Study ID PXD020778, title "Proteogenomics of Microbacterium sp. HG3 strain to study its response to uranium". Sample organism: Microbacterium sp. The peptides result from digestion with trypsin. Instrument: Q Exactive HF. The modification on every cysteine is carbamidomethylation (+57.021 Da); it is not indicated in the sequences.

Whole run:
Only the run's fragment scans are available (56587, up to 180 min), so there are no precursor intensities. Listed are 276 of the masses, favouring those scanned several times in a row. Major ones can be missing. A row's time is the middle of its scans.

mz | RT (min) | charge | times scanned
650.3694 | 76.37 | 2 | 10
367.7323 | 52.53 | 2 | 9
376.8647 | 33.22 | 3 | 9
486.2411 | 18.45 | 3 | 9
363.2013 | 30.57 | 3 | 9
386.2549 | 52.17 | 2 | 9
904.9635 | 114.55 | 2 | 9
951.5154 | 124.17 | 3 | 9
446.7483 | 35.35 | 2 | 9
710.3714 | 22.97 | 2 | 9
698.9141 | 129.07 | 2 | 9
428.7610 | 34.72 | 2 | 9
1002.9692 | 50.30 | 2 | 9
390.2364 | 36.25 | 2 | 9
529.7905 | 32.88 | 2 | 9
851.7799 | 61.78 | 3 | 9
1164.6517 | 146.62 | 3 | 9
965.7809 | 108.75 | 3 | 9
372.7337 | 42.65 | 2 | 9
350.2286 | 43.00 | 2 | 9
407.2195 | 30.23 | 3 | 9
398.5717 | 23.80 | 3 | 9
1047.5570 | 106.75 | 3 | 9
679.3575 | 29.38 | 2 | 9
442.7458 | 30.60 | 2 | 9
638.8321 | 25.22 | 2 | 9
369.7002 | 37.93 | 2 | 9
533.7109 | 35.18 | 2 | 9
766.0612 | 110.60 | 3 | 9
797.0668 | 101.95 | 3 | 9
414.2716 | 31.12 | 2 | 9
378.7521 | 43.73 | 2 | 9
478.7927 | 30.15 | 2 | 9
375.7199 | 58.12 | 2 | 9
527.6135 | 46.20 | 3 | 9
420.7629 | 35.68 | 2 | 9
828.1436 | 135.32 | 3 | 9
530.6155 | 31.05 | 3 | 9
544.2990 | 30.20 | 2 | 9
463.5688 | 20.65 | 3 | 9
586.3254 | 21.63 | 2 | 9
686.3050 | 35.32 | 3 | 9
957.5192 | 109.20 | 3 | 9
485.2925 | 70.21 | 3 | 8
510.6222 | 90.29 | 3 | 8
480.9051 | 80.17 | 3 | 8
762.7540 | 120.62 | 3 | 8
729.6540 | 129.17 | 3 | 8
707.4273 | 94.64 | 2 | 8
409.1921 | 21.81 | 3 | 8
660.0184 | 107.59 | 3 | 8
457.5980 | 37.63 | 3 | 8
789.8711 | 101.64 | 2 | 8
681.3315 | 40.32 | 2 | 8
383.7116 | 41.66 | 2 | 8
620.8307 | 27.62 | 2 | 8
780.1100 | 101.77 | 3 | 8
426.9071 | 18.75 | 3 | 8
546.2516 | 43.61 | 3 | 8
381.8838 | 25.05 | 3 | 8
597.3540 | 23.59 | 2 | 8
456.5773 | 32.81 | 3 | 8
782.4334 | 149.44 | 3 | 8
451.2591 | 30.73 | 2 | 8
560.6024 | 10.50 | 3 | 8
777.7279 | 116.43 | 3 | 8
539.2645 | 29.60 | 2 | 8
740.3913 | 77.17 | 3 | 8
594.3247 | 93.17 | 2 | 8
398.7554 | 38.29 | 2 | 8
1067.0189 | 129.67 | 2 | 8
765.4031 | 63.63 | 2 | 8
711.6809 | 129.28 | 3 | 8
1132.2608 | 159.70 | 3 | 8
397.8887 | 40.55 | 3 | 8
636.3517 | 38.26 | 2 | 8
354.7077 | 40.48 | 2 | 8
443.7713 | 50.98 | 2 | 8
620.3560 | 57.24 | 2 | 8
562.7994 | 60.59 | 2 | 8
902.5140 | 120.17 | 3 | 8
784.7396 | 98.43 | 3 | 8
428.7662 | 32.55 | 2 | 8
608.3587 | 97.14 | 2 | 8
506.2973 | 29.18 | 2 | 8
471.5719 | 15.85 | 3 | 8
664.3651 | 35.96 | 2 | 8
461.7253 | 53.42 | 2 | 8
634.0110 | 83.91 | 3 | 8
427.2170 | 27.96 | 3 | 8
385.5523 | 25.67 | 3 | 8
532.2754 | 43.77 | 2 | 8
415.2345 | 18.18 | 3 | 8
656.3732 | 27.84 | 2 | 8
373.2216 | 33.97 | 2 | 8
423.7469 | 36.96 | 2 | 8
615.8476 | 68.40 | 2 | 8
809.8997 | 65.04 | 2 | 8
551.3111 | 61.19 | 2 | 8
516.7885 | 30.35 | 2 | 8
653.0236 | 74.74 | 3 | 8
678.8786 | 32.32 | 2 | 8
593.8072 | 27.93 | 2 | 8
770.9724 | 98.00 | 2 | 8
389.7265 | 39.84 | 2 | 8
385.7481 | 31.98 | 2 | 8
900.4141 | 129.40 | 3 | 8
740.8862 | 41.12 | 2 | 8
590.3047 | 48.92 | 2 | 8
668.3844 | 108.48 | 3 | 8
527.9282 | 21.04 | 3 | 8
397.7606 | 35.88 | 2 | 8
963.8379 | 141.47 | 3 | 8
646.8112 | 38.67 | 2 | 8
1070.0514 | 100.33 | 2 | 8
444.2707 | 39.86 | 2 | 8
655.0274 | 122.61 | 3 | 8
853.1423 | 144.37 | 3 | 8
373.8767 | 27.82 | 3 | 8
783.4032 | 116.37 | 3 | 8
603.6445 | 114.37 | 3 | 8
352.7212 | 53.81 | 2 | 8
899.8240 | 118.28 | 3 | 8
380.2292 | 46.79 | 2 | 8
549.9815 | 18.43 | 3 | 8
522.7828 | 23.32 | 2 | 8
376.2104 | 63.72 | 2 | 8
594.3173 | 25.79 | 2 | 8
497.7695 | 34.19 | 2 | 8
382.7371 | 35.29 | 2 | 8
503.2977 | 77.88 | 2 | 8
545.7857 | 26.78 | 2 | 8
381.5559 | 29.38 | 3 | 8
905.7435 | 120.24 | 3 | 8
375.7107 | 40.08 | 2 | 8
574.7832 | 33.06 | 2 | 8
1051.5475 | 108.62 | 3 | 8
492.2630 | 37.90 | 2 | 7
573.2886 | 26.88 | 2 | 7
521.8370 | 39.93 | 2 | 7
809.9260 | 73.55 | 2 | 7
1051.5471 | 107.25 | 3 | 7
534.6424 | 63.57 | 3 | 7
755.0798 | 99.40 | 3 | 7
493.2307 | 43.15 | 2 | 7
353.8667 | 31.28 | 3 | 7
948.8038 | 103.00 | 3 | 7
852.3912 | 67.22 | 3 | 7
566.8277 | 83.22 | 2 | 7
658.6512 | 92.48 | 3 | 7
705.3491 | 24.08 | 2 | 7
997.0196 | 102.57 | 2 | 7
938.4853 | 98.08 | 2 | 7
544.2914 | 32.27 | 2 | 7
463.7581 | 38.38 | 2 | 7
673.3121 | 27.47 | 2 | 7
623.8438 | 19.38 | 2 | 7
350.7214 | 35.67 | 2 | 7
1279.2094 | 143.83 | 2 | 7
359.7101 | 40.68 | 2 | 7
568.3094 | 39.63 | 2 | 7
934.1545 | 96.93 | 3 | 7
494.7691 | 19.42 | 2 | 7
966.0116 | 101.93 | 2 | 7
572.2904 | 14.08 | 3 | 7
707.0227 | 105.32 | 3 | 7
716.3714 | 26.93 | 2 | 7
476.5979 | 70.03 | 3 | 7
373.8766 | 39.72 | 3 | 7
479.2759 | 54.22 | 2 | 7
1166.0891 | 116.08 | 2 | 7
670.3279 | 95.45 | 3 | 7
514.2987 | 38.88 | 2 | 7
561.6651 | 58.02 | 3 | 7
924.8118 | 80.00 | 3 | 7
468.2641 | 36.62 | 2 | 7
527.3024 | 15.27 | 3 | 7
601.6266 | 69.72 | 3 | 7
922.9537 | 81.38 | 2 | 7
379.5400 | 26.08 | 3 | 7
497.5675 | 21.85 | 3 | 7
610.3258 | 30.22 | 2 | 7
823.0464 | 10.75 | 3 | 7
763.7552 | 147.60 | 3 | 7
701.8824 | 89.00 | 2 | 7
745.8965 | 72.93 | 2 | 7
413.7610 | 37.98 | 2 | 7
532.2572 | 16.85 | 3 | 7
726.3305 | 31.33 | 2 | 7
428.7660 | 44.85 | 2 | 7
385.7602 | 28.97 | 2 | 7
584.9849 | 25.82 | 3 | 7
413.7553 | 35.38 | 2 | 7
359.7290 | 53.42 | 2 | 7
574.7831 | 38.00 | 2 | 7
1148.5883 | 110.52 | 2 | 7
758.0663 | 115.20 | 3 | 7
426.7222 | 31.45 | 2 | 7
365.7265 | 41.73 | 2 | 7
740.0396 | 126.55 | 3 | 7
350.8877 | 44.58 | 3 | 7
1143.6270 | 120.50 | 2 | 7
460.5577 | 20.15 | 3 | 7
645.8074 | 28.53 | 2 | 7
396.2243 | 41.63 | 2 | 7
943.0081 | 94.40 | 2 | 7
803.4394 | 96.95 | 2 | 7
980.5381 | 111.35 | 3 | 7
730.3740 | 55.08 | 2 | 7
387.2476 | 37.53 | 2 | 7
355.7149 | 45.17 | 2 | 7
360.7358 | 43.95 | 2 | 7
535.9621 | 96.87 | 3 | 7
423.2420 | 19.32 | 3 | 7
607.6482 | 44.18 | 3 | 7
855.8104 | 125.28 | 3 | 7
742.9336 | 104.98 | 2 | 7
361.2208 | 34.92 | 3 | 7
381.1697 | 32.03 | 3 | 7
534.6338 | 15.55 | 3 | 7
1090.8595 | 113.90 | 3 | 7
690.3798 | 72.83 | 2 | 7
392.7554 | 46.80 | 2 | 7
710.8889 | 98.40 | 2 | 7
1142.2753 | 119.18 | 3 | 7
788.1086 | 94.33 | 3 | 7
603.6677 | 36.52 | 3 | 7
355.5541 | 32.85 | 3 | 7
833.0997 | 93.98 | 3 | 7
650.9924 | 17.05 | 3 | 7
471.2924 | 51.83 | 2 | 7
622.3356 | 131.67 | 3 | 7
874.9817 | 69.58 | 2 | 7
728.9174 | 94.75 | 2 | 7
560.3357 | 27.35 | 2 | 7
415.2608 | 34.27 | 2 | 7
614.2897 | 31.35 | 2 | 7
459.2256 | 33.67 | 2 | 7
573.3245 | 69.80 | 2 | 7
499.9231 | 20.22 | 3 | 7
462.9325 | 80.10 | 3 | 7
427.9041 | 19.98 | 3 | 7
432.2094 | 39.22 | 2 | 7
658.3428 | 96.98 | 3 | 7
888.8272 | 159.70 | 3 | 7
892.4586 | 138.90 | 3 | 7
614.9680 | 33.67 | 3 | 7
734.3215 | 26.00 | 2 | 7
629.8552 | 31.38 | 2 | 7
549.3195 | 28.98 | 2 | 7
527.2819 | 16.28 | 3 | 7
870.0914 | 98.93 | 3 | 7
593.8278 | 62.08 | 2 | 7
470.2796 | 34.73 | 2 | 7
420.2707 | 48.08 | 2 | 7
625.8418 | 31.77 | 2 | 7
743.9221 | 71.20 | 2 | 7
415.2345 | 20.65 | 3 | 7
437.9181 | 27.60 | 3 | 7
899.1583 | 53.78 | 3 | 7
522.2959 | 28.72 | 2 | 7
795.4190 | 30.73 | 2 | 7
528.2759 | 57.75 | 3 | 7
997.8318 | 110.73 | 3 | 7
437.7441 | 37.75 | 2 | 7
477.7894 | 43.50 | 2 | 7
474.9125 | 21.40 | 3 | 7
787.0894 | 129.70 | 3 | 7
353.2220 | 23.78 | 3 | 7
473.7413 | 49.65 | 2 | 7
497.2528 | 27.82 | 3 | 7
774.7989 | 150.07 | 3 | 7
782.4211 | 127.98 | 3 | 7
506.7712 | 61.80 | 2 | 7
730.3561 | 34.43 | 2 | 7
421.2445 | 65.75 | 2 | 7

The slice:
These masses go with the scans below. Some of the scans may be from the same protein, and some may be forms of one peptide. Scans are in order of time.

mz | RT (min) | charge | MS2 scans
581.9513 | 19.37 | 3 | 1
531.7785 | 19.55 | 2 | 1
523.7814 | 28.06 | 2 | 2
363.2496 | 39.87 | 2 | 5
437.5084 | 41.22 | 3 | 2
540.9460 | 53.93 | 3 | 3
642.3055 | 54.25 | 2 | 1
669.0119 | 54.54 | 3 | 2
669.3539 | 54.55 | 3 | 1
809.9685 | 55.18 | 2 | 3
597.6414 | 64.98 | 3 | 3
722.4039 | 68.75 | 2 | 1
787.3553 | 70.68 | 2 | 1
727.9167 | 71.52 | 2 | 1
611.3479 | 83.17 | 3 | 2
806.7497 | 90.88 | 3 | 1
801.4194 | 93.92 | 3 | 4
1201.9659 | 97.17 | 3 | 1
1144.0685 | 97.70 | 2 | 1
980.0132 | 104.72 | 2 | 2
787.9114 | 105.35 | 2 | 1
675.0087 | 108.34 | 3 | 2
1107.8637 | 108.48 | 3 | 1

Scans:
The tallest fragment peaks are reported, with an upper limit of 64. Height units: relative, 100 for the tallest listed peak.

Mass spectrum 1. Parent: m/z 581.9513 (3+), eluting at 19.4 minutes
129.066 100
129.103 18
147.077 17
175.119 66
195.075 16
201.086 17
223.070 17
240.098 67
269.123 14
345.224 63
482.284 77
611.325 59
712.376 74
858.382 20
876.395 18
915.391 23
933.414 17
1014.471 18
Top hit: EQAERFDGVTEHAVR - high
Fragment matches:
129.066 100 unknown
129.103 18 unknown
147.077 17 unknown
175.119 66 y1
195.075 16 unknown
201.086 17 internal AE
223.070 17 unknown
240.098 67 b2-H2O
269.123 14 unknown
345.224 63 y3
482.284 77 y4
611.325 59 y5
712.376 74 y6
858.382 20 b7-H2O
876.395 18 b7
915.391 23 b8-H2O
933.414 17 b8
1014.471 18 b9-H2O

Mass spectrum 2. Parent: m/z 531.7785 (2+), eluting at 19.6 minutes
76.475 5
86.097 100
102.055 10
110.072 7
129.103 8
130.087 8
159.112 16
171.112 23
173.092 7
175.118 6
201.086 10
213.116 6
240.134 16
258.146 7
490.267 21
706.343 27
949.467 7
Top hit: IGSVSEPM(+15.99)VK - high
Source protein: Elongation factor 4 (lepA, A0AAJ5VDQ4, Microbacterium maritypicum)
Fragment matches:
76.475 5 unknown
86.097 100 imm(L/I)
102.055 10 imm(E)
110.072 7 unknown
129.103 8 y1-H2O
130.087 8 y1-NH3
159.112 16 unknown
171.112 23 b2
173.092 7 unknown
175.118 6 unknown
201.086 10 unknown
213.116 6 unknown
240.134 16 b3-H2O
258.146 7 b3
490.267 21 y4
706.343 27 y6
949.467 7 y9

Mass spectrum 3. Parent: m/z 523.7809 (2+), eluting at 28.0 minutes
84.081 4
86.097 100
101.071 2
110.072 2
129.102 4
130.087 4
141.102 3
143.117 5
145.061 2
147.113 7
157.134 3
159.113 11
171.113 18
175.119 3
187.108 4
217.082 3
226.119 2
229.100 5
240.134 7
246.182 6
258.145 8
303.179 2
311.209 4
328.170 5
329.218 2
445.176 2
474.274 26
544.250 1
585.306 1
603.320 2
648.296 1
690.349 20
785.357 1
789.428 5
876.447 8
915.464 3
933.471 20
Compared with scan 2, the neutral mass is about 16.00 Da lighter. Shared peaks include that scan's b2 and b3. Moved by the same mass: that scan's y4 to 474.274, y6 to 690.349, y9 to 933.471.
Top hit: IGSVSEPMVK - high
Source protein: Elongation factor 4 (lepA, A0AAJ5VDQ4, Microbacterium maritypicum)
Fragment matches:
84.081 4 imm(K-NH3)
86.097 100 imm(L/I)
101.071 2 unknown
110.072 2 unknown
129.102 4 y1-H2O
130.087 4 y1-NH3
141.102 3 unknown
143.117 5 a2
145.061 2 internal GS
147.113 7 y1
157.134 3 unknown
159.113 11 internal SV-CO
171.113 18 b2
175.119 3 unknown
187.108 4 internal SV
217.082 3 internal SE
226.119 2 unknown
229.100 5 internal PM
240.134 7 b3-H2O
246.182 6 y2
258.145 8 b3
303.179 2 unknown
311.209 4 unknown
328.170 5 internal PMV
329.218 2 unknown
445.176 2 internal SEPM
474.274 26 y4
544.250 1 unknown
585.306 1 y5-H2O
603.320 2 y5
648.296 1 unknown
690.349 20 y6
785.357 1 unknown
789.428 5 unknown
876.447 8 y8
915.464 3 y9-H2O
933.471 20 y9

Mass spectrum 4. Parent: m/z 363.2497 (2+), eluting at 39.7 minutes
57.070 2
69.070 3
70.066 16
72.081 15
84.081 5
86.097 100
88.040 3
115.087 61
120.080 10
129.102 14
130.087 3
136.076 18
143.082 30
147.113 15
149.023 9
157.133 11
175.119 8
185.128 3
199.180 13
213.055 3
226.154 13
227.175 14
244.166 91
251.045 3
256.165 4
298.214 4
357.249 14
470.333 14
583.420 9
Top hit: AAILLPK - low; or AAILIPK - low
These differ only by I and L, which have the same mass.
Source protein: Elongation factor 4 (lepA, A0AAJ5VDQ4, Microbacterium maritypicum)
Fragment matches, taking the likeliest candidate:
57.070 2 unknown
69.070 3 unknown
70.066 16 imm(P)
72.081 15 unknown
84.081 5 imm(K-NH3)
86.097 100 imm(L/I)
88.040 3 unknown
115.087 61 a2
120.080 10 unknown
129.102 14 y1-H2O
130.087 3 y1-NH3
136.076 18 unknown
143.082 30 b2
147.113 15 y1
149.023 9 unknown
157.133 11 internal AI-CO
175.119 8 unknown
185.128 3 internal AI
199.180 13 internal IL-CO
213.055 3 unknown
226.154 13 y2-H2O
227.175 14 internal IL
244.166 91 y2
251.045 3 unknown
256.165 4 b3
298.214 4 internal AIL
357.249 14 y3
470.333 14 y4
583.420 9 y5

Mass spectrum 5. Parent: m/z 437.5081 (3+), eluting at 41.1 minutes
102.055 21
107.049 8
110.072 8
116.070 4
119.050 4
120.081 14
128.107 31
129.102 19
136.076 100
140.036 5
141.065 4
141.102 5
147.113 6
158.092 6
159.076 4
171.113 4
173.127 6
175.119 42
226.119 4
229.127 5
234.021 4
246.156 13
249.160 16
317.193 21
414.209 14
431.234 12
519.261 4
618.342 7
Top hit: none found

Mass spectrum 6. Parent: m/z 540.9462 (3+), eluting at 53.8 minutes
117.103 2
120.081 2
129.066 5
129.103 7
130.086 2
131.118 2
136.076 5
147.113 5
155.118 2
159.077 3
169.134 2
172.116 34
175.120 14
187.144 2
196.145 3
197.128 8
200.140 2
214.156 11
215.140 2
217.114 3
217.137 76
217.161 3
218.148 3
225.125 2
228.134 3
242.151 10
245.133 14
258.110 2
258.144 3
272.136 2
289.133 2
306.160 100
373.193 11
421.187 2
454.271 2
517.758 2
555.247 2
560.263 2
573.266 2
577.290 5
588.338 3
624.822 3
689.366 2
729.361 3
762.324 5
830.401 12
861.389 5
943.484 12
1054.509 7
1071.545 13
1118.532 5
Top hit: MLQITGVVSDRDMR - high
Source protein: Elongation factor 4 (lepA, A0AAJ5VDQ4, Microbacterium maritypicum)
Fragment matches:
117.103 2 unknown
120.081 2 unknown
129.066 5 unknown
129.103 7 unknown
130.086 2 unknown
131.118 2 unknown
136.076 5 unknown
147.113 5 unknown
155.118 2 unknown
159.077 3 internal TG
169.134 2 unknown
172.116 34 unknown
175.120 14 y1
187.144 2 internal IT-CO
196.145 3 unknown
197.128 8 internal IT-H2O
200.140 2 unknown
214.156 11 internal LQ-CO
215.140 2 internal IT
217.114 3 unknown
217.137 76 a2
217.161 3 unknown
218.148 3 unknown
225.125 2 unknown
228.134 3 unknown
242.151 10 internal LQ
245.133 14 b2
258.110 2 unknown
258.144 3 internal TGV
272.136 2 internal DR
289.133 2 y2-NH3
306.160 100 y2
373.193 11 b3
421.187 2 y3
454.271 2 unknown
517.758 2 y9++
555.247 2 unknown
560.263 2 y4-NH3
573.266 2 unknown
577.290 5 y4
588.338 3 unknown
624.822 3 y11++
689.366 2 unknown
729.361 3 unknown
762.324 5 y6-NH3
830.401 12 unknown
861.389 5 y7-NH3
943.484 12 unknown
1054.509 7 unknown
1071.545 13 unknown
1118.532 5 y10-NH3

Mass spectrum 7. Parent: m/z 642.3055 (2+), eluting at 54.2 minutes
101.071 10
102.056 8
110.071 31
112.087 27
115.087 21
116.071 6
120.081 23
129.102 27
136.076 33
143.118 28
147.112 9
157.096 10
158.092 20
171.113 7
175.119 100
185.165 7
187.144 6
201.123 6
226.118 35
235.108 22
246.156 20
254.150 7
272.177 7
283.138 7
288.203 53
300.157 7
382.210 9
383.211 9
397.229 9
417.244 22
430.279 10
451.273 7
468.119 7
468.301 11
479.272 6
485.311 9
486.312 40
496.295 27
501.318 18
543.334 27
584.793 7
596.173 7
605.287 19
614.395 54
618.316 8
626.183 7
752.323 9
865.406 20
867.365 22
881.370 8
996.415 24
Top hit: DFRFGEDELR - high
Source protein: Nicotinate phosphoribosyltransferase (DC432_04615, A0A2T7WT56, Microbacterium testaceum)
Fragment matches:
101.071 10 unknown
102.056 8 imm(E)
110.071 31 unknown
112.087 27 imm(R-NH3)
115.087 21 unknown
116.071 6 unknown
120.081 23 imm(F)
129.102 27 unknown
136.076 33 unknown
143.118 28 unknown
147.112 9 unknown
157.096 10 unknown
158.092 20 y1-NH3
171.113 7 unknown
175.119 100 y1
185.165 7 unknown
187.144 6 unknown
201.123 6 unknown
226.118 35 unknown
235.108 22 a2
246.156 20 unknown
254.150 7 unknown
272.177 7 unknown
283.138 7 unknown
288.203 53 y2
300.157 7 unknown
382.210 9 unknown
383.211 9 unknown
397.229 9 unknown
417.244 22 y3
430.279 10 unknown
451.273 7 unknown
468.119 7 unknown
468.301 11 unknown
479.272 6 unknown
485.311 9 unknown
486.312 40 unknown
496.295 27 unknown
501.318 18 unknown
543.334 27 unknown
584.793 7 y9++
596.173 7 unknown
605.287 19 b5-H2O
614.395 54 unknown
618.316 8 unknown
626.183 7 unknown
752.323 9 unknown
865.406 20 y7
867.365 22 b7
881.370 8 unknown
996.415 24 b8

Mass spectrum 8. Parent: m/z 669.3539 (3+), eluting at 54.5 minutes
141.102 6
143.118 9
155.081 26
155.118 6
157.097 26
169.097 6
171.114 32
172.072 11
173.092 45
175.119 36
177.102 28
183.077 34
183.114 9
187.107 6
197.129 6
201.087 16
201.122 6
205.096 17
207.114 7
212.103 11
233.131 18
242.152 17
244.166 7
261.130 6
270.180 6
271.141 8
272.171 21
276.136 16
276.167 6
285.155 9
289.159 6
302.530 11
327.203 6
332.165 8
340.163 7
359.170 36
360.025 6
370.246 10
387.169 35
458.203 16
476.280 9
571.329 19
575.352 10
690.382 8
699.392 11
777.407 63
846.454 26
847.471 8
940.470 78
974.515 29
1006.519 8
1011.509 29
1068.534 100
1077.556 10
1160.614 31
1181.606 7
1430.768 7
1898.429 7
Top hit: EAGFAVGNVSVQFQGNRPK with an M+1 precursor - fairly high
Fragment matches:
141.102 6 unknown
143.118 9 unknown
155.081 26 unknown
155.118 6 unknown
157.097 26 unknown
169.097 6 unknown
171.114 32 unknown
172.072 11 unknown
173.092 45 a2
175.119 36 unknown
177.102 28 unknown
183.077 34 b2-H2O
183.114 9 unknown
187.107 6 unknown
197.129 6 unknown
201.087 16 b2
201.122 6 unknown
205.096 17 unknown
207.114 7 unknown
212.103 11 unknown
233.131 18 unknown
242.152 17 unknown
244.166 7 y2
261.130 6 unknown
270.180 6 unknown
271.141 8 internal VGN
272.171 21 unknown
276.136 16 internal AGF
276.167 6 unknown
285.155 9 unknown
289.159 6 unknown
302.530 11 unknown
327.203 6 unknown
332.165 8 unknown
340.163 7 unknown
359.170 36 unknown
360.025 6 unknown
370.246 10 unknown
387.169 35 b4-H2O
458.203 16 b5-H2O
476.280 9 unknown
571.329 19 y5
575.352 10 unknown
690.382 8 unknown
699.392 11 y6
777.407 63 unknown
846.454 26 y7
847.471 8 unknown
940.470 78 unknown
974.515 29 y8
1006.519 8 unknown
1011.509 29 unknown
1068.534 100 unknown
1077.556 10 unknown
1160.614 31 y10
1181.606 7 unknown
1430.768 7 y13
1898.429 7 unknown

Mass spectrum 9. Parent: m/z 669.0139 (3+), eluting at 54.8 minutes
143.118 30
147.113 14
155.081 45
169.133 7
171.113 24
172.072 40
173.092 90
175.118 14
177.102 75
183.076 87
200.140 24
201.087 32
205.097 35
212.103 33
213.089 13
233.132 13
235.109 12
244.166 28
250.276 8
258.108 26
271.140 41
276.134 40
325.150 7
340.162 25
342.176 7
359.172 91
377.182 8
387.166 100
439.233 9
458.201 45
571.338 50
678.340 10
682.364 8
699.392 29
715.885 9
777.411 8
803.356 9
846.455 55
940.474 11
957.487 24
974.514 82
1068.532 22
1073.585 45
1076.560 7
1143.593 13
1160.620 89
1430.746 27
Top hit: EAGFAVGNVSVQFQGNRPK - high
Fragment matches:
143.118 30 internal AV-CO
147.113 14 y1
155.081 45 unknown
169.133 7 unknown
171.113 24 internal AV
172.072 40 internal GN
173.092 90 a2
175.118 14 unknown
177.102 75 internal GF-CO
183.076 87 b2-H2O
200.140 24 unknown
201.087 32 b2
205.097 35 internal GF
212.103 33 unknown
213.089 13 unknown
233.132 13 unknown
235.109 12 unknown
244.166 28 y2
250.276 8 unknown
258.108 26 b3
271.140 41 internal VGN
276.134 40 internal QF
325.150 7 unknown
340.162 25 unknown
342.176 7 internal AVGN
359.172 91 unknown
377.182 8 unknown
387.166 100 b4-H2O
439.233 9 unknown
458.201 45 b5-H2O
571.338 50 y5
678.340 10 unknown
682.364 8 y6-NH3
699.392 29 y6
715.885 9 y13++
777.411 8 unknown
803.356 9 unknown
846.455 55 y7
940.474 11 unknown
957.487 24 y8-NH3
974.514 82 y8
1068.532 22 unknown
1073.585 45 y9
1076.560 7 unknown
1143.593 13 y10-NH3
1160.620 89 y10
1430.746 27 y13

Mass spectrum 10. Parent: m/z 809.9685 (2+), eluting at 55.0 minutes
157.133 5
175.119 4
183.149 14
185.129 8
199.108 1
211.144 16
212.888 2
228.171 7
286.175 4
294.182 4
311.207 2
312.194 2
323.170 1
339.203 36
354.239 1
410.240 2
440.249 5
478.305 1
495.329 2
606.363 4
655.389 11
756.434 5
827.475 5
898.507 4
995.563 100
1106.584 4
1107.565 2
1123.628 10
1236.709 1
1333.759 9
Top hit: ALTPLQPAATPAAQIR - high
Source protein: Elongation factor 4 (lepA, A0AAJ5VDQ4, Microbacterium maritypicum)
Fragment matches:
157.133 5 a2
175.119 4 y1
183.149 14 internal PL-CO
185.129 8 b2
199.108 1 internal TP
211.144 16 internal PL
212.888 2 unknown
228.171 7 unknown
286.175 4 b3
294.182 4 internal LTP-H2O
311.207 2 unknown
312.194 2 internal LTP
323.170 1 unknown
339.203 36 internal PLQ
354.239 1 unknown
410.240 2 internal LQPA
440.249 5 internal TPLQ
478.305 1 b5-H2O
495.329 2 unknown
606.363 4 b6-H2O
655.389 11 y6
756.434 5 y7
827.475 5 y8
898.507 4 y9
995.563 100 y10
1106.584 4 y11-NH3
1107.565 2 unknown
1123.628 10 y11
1236.709 1 y12
1333.759 9 y13

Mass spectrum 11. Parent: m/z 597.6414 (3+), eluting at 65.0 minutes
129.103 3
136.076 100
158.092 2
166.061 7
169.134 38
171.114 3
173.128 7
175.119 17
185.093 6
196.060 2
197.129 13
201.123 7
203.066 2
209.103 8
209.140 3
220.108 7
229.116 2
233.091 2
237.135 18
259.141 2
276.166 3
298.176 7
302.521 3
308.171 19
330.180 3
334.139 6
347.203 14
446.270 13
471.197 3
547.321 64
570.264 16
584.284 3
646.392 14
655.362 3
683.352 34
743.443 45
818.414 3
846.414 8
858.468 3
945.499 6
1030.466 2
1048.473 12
Top hit: VHAFDLYSDPVTVATR - high
Fragment matches:
129.103 3 unknown
136.076 100 imm(Y)
158.092 2 y1-NH3
166.061 7 unknown
169.134 38 internal PV-CO
171.114 3 internal VA
173.128 7 internal VT-CO
175.119 17 y1
185.093 6 unknown
196.060 2 unknown
197.129 13 internal PV
201.123 7 internal VT
203.066 2 internal SD
209.103 8 internal HA
209.140 3 a2
220.108 7 unknown
229.116 2 internal DL
233.091 2 unknown
237.135 18 b2
259.141 2 y2-NH3
276.166 3 y2
298.176 7 internal PVT
302.521 3 unknown
308.171 19 b3
330.180 3 y3-NH3
334.139 6 internal AFD
347.203 14 y3
446.270 13 y4
471.197 3 internal HAFD
547.321 64 y5
570.264 16 b5
584.284 3 unknown
646.392 14 y6
655.362 3 unknown
683.352 34 b6
743.443 45 y7
818.414 3 a7
846.414 8 b7
858.468 3 y8
945.499 6 y9
1030.466 2 b9-H2O
1048.473 12 b9

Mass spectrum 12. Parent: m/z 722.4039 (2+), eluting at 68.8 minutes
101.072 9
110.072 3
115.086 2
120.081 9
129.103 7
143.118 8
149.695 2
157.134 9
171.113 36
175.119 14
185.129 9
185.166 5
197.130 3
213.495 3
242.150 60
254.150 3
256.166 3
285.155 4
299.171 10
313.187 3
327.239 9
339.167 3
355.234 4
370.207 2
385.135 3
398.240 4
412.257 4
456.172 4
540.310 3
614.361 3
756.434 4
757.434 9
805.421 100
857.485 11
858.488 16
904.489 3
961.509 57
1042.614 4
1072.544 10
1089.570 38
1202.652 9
Top hit: VAALQGVPVSAFER - high
Fragment matches:
101.072 9 imm(Q)
110.072 3 unknown
115.086 2 unknown
120.081 9 imm(F)
129.103 7 unknown
143.118 8 a2
149.695 2 unknown
157.134 9 internal AL-CO
171.113 36 b2
175.119 14 y1
185.129 9 internal AL
185.166 5 unknown
197.130 3 internal VP
213.495 3 unknown
242.150 60 b3
254.150 3 internal GVP
256.166 3 internal AAL
285.155 4 internal QGV
299.171 10 internal LQG
313.187 3 internal ALQ
327.239 9 a4
339.167 3 unknown
355.234 4 b4
370.207 2 internal ALQG
385.135 3 unknown
398.240 4 internal LQGV
412.257 4 unknown
456.172 4 unknown
540.310 3 b6
614.361 3 unknown
756.434 4 unknown
757.434 9 unknown
805.421 100 y7
857.485 11 unknown
858.488 16 unknown
904.489 3 y8
961.509 57 y9
1042.614 4 unknown
1072.544 10 y10-NH3
1089.570 38 y10
1202.652 9 y11

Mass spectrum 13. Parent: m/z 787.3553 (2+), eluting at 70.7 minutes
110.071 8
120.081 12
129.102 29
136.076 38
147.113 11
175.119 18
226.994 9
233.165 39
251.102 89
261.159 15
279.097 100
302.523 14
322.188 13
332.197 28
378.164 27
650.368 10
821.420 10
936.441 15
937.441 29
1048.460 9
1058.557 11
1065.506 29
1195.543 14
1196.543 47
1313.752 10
Top hit: DYVMQDGDVVEFR with an M+1 precursor - fairly high
Source protein: Ribosome-binding ATPase YchF (ychF, A0AAD3X3V4, Microbacterium maritypicum)
Fragment matches:
110.071 8 unknown
120.081 12 imm(F)
129.102 29 unknown
136.076 38 imm(Y)
147.113 11 unknown
175.119 18 y1
226.994 9 unknown
233.165 39 unknown
251.102 89 a2
261.159 15 unknown
279.097 100 b2
302.523 14 unknown
322.188 13 y2
332.197 28 unknown
378.164 27 b3
650.368 10 unknown
821.420 10 y7
936.441 15 y8
937.441 29 y8 M+1
1048.460 9 unknown
1058.557 11 unknown
1065.506 29 unknown
1195.543 14 y10
1196.543 47 y10 M+1
1313.752 10 unknown

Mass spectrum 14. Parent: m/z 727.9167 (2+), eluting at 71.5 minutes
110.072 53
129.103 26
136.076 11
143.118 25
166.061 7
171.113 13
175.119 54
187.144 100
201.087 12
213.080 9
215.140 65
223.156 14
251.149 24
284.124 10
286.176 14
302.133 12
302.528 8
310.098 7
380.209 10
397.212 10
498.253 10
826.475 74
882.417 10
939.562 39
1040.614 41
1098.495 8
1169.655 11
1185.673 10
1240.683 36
Top hit: TLAETIVPIQVDR - high
Source protein: Methyltransferase (MLI01_01800, A0A4Y4B0F7, Microbacterium maritypicum)
Fragment matches:
110.072 53 unknown
129.103 26 unknown
136.076 11 unknown
143.118 25 unknown
166.061 7 unknown
171.113 13 unknown
175.119 54 y1
187.144 100 a2
201.087 12 internal AE
213.080 9 unknown
215.140 65 b2
223.156 14 unknown
251.149 24 unknown
284.124 10 internal AET-H2O
286.176 14 b3
302.133 12 internal AET
302.528 8 unknown
310.098 7 unknown
380.209 10 unknown
397.212 10 b4-H2O
498.253 10 b5-H2O
826.475 74 y7
882.417 10 unknown
939.562 39 y8
1040.614 41 y9
1098.495 8 unknown
1169.655 11 y10
1185.673 10 unknown
1240.683 36 y11

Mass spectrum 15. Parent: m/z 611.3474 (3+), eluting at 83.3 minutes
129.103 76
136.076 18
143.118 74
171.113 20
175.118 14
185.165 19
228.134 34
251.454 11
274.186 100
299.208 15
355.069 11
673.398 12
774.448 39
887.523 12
Top hit: GLGVGEVGYLITGVKDVR - fairly high
Source protein: Elongation factor 4 (lepA, A0AAJ5VDQ4, Microbacterium maritypicum)
Fragment matches:
129.103 76 unknown
136.076 18 imm(Y)
143.118 74 a2
171.113 20 b2
175.118 14 y1
185.165 19 unknown
228.134 34 b3
251.454 11 unknown
274.186 100 y2
299.208 15 unknown
355.069 11 unknown
673.398 12 y6
774.448 39 y7
887.523 12 y8

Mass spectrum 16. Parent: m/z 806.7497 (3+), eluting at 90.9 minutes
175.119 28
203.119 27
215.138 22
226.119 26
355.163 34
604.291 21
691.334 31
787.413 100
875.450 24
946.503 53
Top hit: M(+15.99)VGRVEVPQEAFIAALSGDVEGK - low
Source protein: Elongation factor 4 (lepA, A0AAJ5VDQ4, Microbacterium maritypicum), if the peptide is right
Fragment matches:
175.119 28 unknown
203.119 27 unknown
215.138 22 unknown
226.119 26 internal PQ
355.163 34 internal PQE
604.291 21 y6
691.334 31 y7
787.413 100 b7
875.450 24 y9
946.503 53 unknown

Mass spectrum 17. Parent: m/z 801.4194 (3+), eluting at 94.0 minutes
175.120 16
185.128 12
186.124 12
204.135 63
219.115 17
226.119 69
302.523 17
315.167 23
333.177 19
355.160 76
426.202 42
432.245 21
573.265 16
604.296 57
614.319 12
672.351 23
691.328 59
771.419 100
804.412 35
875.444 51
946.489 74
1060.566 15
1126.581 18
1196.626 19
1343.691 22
Top hit: MVGRVEVPQEAFIAALSGDVEGK - high
Source protein: Elongation factor 4 (lepA, A0AAJ5VDQ4, Microbacterium maritypicum)
Fragment matches:
175.120 16 unknown
185.128 12 internal IA
186.124 12 y2-H2O
204.135 63 y2
219.115 17 internal AF
226.119 69 internal PQ
302.523 17 unknown
315.167 23 y3-H2O
333.177 19 y3
355.160 76 internal PQE
426.202 42 internal PQEA
432.245 21 y4
573.265 16 internal PQEAF
604.296 57 y6
614.319 12 unknown
672.351 23 b6
691.328 59 y7
771.419 100 b7
804.412 35 y8
875.444 51 y9
946.489 74 y10
1060.566 15 unknown
1126.581 18 unknown
1196.626 19 unknown
1343.691 22 b12

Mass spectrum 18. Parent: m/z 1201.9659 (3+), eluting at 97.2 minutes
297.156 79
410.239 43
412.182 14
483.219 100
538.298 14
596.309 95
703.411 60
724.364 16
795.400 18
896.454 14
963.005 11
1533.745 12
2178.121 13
Top hit: ADPQAIQATVDGLPSAVDRAPVNATNIVDSAGTVLR with an M+1 precursor - low
Fragment matches:
297.156 79 internal PQA
410.239 43 internal PQAI
412.182 14 b4
483.219 100 b5
538.298 14 internal PQAIQ
596.309 95 b6
703.411 60 y7
724.364 16 b7
795.400 18 b8
896.454 14 b9
963.005 11 unknown
1533.745 12 unknown
2178.121 13 unknown

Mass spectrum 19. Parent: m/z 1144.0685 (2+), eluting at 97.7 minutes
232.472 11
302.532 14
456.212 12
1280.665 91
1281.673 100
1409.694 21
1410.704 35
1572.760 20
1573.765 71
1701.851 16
Top hit: LSDASLQYEPETSVALGFGFR - low
Source protein: a variant or close relative of Elongation factor 4 (lepA, A0AAJ5VDQ4, Microbacterium maritypicum), if the peptide is right
Fragment matches:
232.472 11 unknown
302.532 14 unknown
456.212 12 b5-H2O
1280.665 91 y12
1281.673 100 y12 M+1
1409.694 21 y13
1410.704 35 y13 M+1
1572.760 20 y14
1573.765 71 b15-H2O
1701.851 16 unknown

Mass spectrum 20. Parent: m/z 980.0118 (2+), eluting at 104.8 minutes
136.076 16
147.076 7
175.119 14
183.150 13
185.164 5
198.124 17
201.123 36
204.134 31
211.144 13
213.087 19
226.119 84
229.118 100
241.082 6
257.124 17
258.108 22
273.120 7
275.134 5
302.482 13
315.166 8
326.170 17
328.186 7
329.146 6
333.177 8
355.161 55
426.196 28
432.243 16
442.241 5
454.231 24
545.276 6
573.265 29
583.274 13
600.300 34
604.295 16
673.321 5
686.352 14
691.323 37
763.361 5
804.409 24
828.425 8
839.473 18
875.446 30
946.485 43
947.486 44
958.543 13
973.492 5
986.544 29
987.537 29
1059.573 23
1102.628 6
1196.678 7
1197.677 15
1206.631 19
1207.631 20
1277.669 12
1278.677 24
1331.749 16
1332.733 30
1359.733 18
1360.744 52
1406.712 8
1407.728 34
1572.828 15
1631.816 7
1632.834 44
Compared with scan 17, this peptide measures about 443.23 Da lighter. Recurring here: scan 17's y2, y3, y4, y6, y7, y8, y9 and y10. Shifted by that mass: that scan's b6 to 229.118 (b2 here), b7 to 328.186 (b3 here).
Top hit: VEVPQEAFIAALSGDVEGK - high
Source protein: Elongation factor 4 (lepA, A0AAJ5VDQ4, Microbacterium maritypicum)
Fragment matches:
136.076 16 unknown
147.076 7 unknown
175.119 14 unknown
183.150 13 unknown
185.164 5 unknown
198.124 17 unknown
201.123 36 a2
204.134 31 y2
211.144 13 unknown
213.087 19 unknown
226.119 84 unknown
229.118 100 b2
241.082 6 unknown
257.124 17 unknown
258.108 22 unknown
273.120 7 unknown
275.134 5 unknown
302.482 13 unknown
315.166 8 y3-H2O
326.170 17 internal EVP
328.186 7 b3
329.146 6 internal QEA
333.177 8 y3
355.161 55 internal PQE
426.196 28 internal PQEA
432.243 16 y4
442.241 5 unknown
454.231 24 internal EVPQ
545.276 6 unknown
573.265 29 internal PQEAF
583.274 13 unknown
600.300 34 unknown
604.295 16 y6
673.321 5 y7-H2O
686.352 14 internal PQEAFI
691.323 37 y7
763.361 5 unknown
804.409 24 y8
828.425 8 unknown
839.473 18 unknown
875.446 30 y9
946.485 43 y10
947.486 44 y10 M+1
958.543 13 unknown
973.492 5 unknown
986.544 29 unknown
987.537 29 unknown
1059.573 23 y11
1102.628 6 unknown
1196.678 7 unknown
1197.677 15 unknown
1206.631 19 y12
1207.631 20 y12 M+1
1277.669 12 y13
1278.677 24 unknown
1331.749 16 unknown
1332.733 30 unknown
1359.733 18 unknown
1360.744 52 unknown
1406.712 8 y14
1407.728 34 unknown
1572.828 15 unknown
1631.816 7 y16
1632.834 44 unknown
Probable co-eluting peptide: ARVDALAAAFPLYPDLQQ, 2+, precursor 980.02. Ions: 147.076 is y1, 275.134 is y2, 442.241 is b4, 600.300 is y5, 763.361 is y6, 839.473 is b9, 973.492 is y8, 986.544 is b10, 1196.678 is b12, 1359.733 is b13, 1632.834 is y15

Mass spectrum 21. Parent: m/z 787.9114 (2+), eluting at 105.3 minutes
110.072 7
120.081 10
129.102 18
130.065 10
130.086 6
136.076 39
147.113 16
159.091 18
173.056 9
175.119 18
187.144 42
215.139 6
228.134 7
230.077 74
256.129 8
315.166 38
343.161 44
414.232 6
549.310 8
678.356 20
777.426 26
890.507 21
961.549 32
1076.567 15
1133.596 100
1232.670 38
Top hit: DGGLVGDALVEQFVR - high
Source protein: Methyltransferase (MLI01_01800, A0A4Y4B0F7, Microbacterium maritypicum)
Fragment matches:
110.072 7 unknown
120.081 10 imm(F)
129.102 18 unknown
130.065 10 unknown
130.086 6 unknown
136.076 39 unknown
147.113 16 unknown
159.091 18 unknown
173.056 9 b2
175.119 18 y1
187.144 42 unknown
215.139 6 unknown
228.134 7 internal GGL
230.077 74 b3
256.129 8 unknown
315.166 38 a4
343.161 44 b4
414.232 6 unknown
549.310 8 y4
678.356 20 y5
777.426 26 y6
890.507 21 y7
961.549 32 y8
1076.567 15 y9
1133.596 100 y10
1232.670 38 y11

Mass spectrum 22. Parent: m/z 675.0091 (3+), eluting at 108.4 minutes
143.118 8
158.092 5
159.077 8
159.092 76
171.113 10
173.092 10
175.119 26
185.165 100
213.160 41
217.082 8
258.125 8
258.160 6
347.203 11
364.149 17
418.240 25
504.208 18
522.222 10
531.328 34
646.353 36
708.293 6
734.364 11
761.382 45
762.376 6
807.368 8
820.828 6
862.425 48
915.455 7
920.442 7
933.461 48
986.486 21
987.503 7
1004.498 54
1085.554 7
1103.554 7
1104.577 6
Top hit: IVSAYEAWVAATDDLATAR - high
Fragment matches:
143.118 8 internal VA-CO
158.092 5 y1-NH3
159.077 8 internal SA
159.092 76 imm(W)
171.113 10 internal VA
173.092 10 internal AT
175.119 26 y1
185.165 100 a2
213.160 41 b2
217.082 8 internal TD
258.125 8 internal AW
258.160 6 unknown
347.203 11 y3
364.149 17 internal AYE
418.240 25 y4
504.208 18 unknown
522.222 10 unknown
531.328 34 y5
646.353 36 y6
708.293 6 unknown
734.364 11 b7
761.382 45 y7
762.376 6 unknown
807.368 8 unknown
820.828 6 unknown
862.425 48 y8
915.455 7 y9-H2O
920.442 7 b8
933.461 48 y9
986.486 21 y10-H2O
987.503 7 unknown
1004.498 54 y10
1085.554 7 y11-H2O
1103.554 7 y11
1104.577 6 unknown

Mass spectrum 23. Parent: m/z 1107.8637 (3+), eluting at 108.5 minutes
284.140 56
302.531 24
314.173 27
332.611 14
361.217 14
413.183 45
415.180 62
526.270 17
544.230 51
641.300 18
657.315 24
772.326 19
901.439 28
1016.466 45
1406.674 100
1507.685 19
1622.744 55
Top hit: MPWELDGQTVALNMIDTPGHVDFTYEVSR - fairly high
Source protein: Elongation factor 4 (lepA, A0AAJ5VDQ4, Microbacterium maritypicum)
Fragment matches:
284.140 56 internal PW
302.531 24 unknown
314.173 27 unknown
332.611 14 unknown
361.217 14 y3
413.183 45 internal PWE
415.180 62 b3
526.270 17 internal PWEL
544.230 51 b4
641.300 18 unknown
657.315 24 b5
772.326 19 b6
901.439 28 y7
1016.466 45 y8
1406.674 100 y12
1507.685 19 unknown
1622.744 55 y14

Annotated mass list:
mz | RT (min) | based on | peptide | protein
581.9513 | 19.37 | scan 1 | EQAERFDGVTEHAVR | -
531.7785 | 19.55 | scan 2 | IGSVSEPM(+15.99)VK | lepA
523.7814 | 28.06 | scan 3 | IGSVSEPMVK | lepA
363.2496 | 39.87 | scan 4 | AAILLPK (I or L uncertain) | lepA
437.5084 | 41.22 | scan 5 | unlabelled | -
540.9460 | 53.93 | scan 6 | MLQITGVVSDRDMR | lepA
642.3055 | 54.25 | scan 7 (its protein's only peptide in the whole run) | DFRFGEDELR | Nicotinate phosphoribosyltransferase (A0A2T7WT56) (rests on one peptide)
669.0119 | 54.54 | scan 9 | EAGFAVGNVSVQFQGNRPK | -
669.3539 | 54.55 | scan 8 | EAGFAVGNVSVQFQGNRPK with an M+1 precursor | -
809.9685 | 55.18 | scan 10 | ALTPLQPAATPAAQIR | lepA
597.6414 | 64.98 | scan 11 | VHAFDLYSDPVTVATR | -
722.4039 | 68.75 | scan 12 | VAALQGVPVSAFER | -
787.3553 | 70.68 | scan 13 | DYVMQDGDVVEFR with an M+1 precursor | ychF
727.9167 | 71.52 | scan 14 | TLAETIVPIQVDR | Methyltransferase (A0A4Y4B0F7)
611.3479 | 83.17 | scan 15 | GLGVGEVGYLITGVKDVR | lepA
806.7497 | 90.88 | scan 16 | M(+15.99)VGRVEVPQEAFIAALSGDVEGK (uncertain) | lepA, if the peptide is right
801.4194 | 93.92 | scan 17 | MVGRVEVPQEAFIAALSGDVEGK | lepA
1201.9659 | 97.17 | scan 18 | ADPQAIQATVDGLPSAVDRAPVNATNIVDSAGTVLR with an M+1 precursor (uncertain) | -
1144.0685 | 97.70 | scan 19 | LSDASLQYEPETSVALGFGFR (uncertain) | a variant or close relative of lepA, if the peptide is right
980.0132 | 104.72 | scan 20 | VEVPQEAFIAALSGDVEGK | lepA
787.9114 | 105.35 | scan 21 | DGGLVGDALVEQFVR | Methyltransferase (A0A4Y4B0F7)
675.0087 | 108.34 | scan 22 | IVSAYEAWVAATDDLATAR | -
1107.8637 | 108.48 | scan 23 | MPWELDGQTVALNMIDTPGHVDFTYEVSR | lepA

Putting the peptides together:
- Scans 2, 3, 4, 6, 10, 15, 17, 20 and 23: 8 peptides of Elongation factor 4 (lepA, A0AAJ5VDQ4, Microbacterium maritypicum). These scans cover residues 5-20, 39-52, 76-104, 263-280, 410-426 and 592-614 of its 617 residues. Scans 16 and 19 may belong here too.
- Scans 14 and 21: 2 peptides of Methyltransferase (MLI01_01800, A0A4Y4B0F7, Microbacterium maritypicum). These scans cover residues 157-169 and 257-271 of its 503 residues.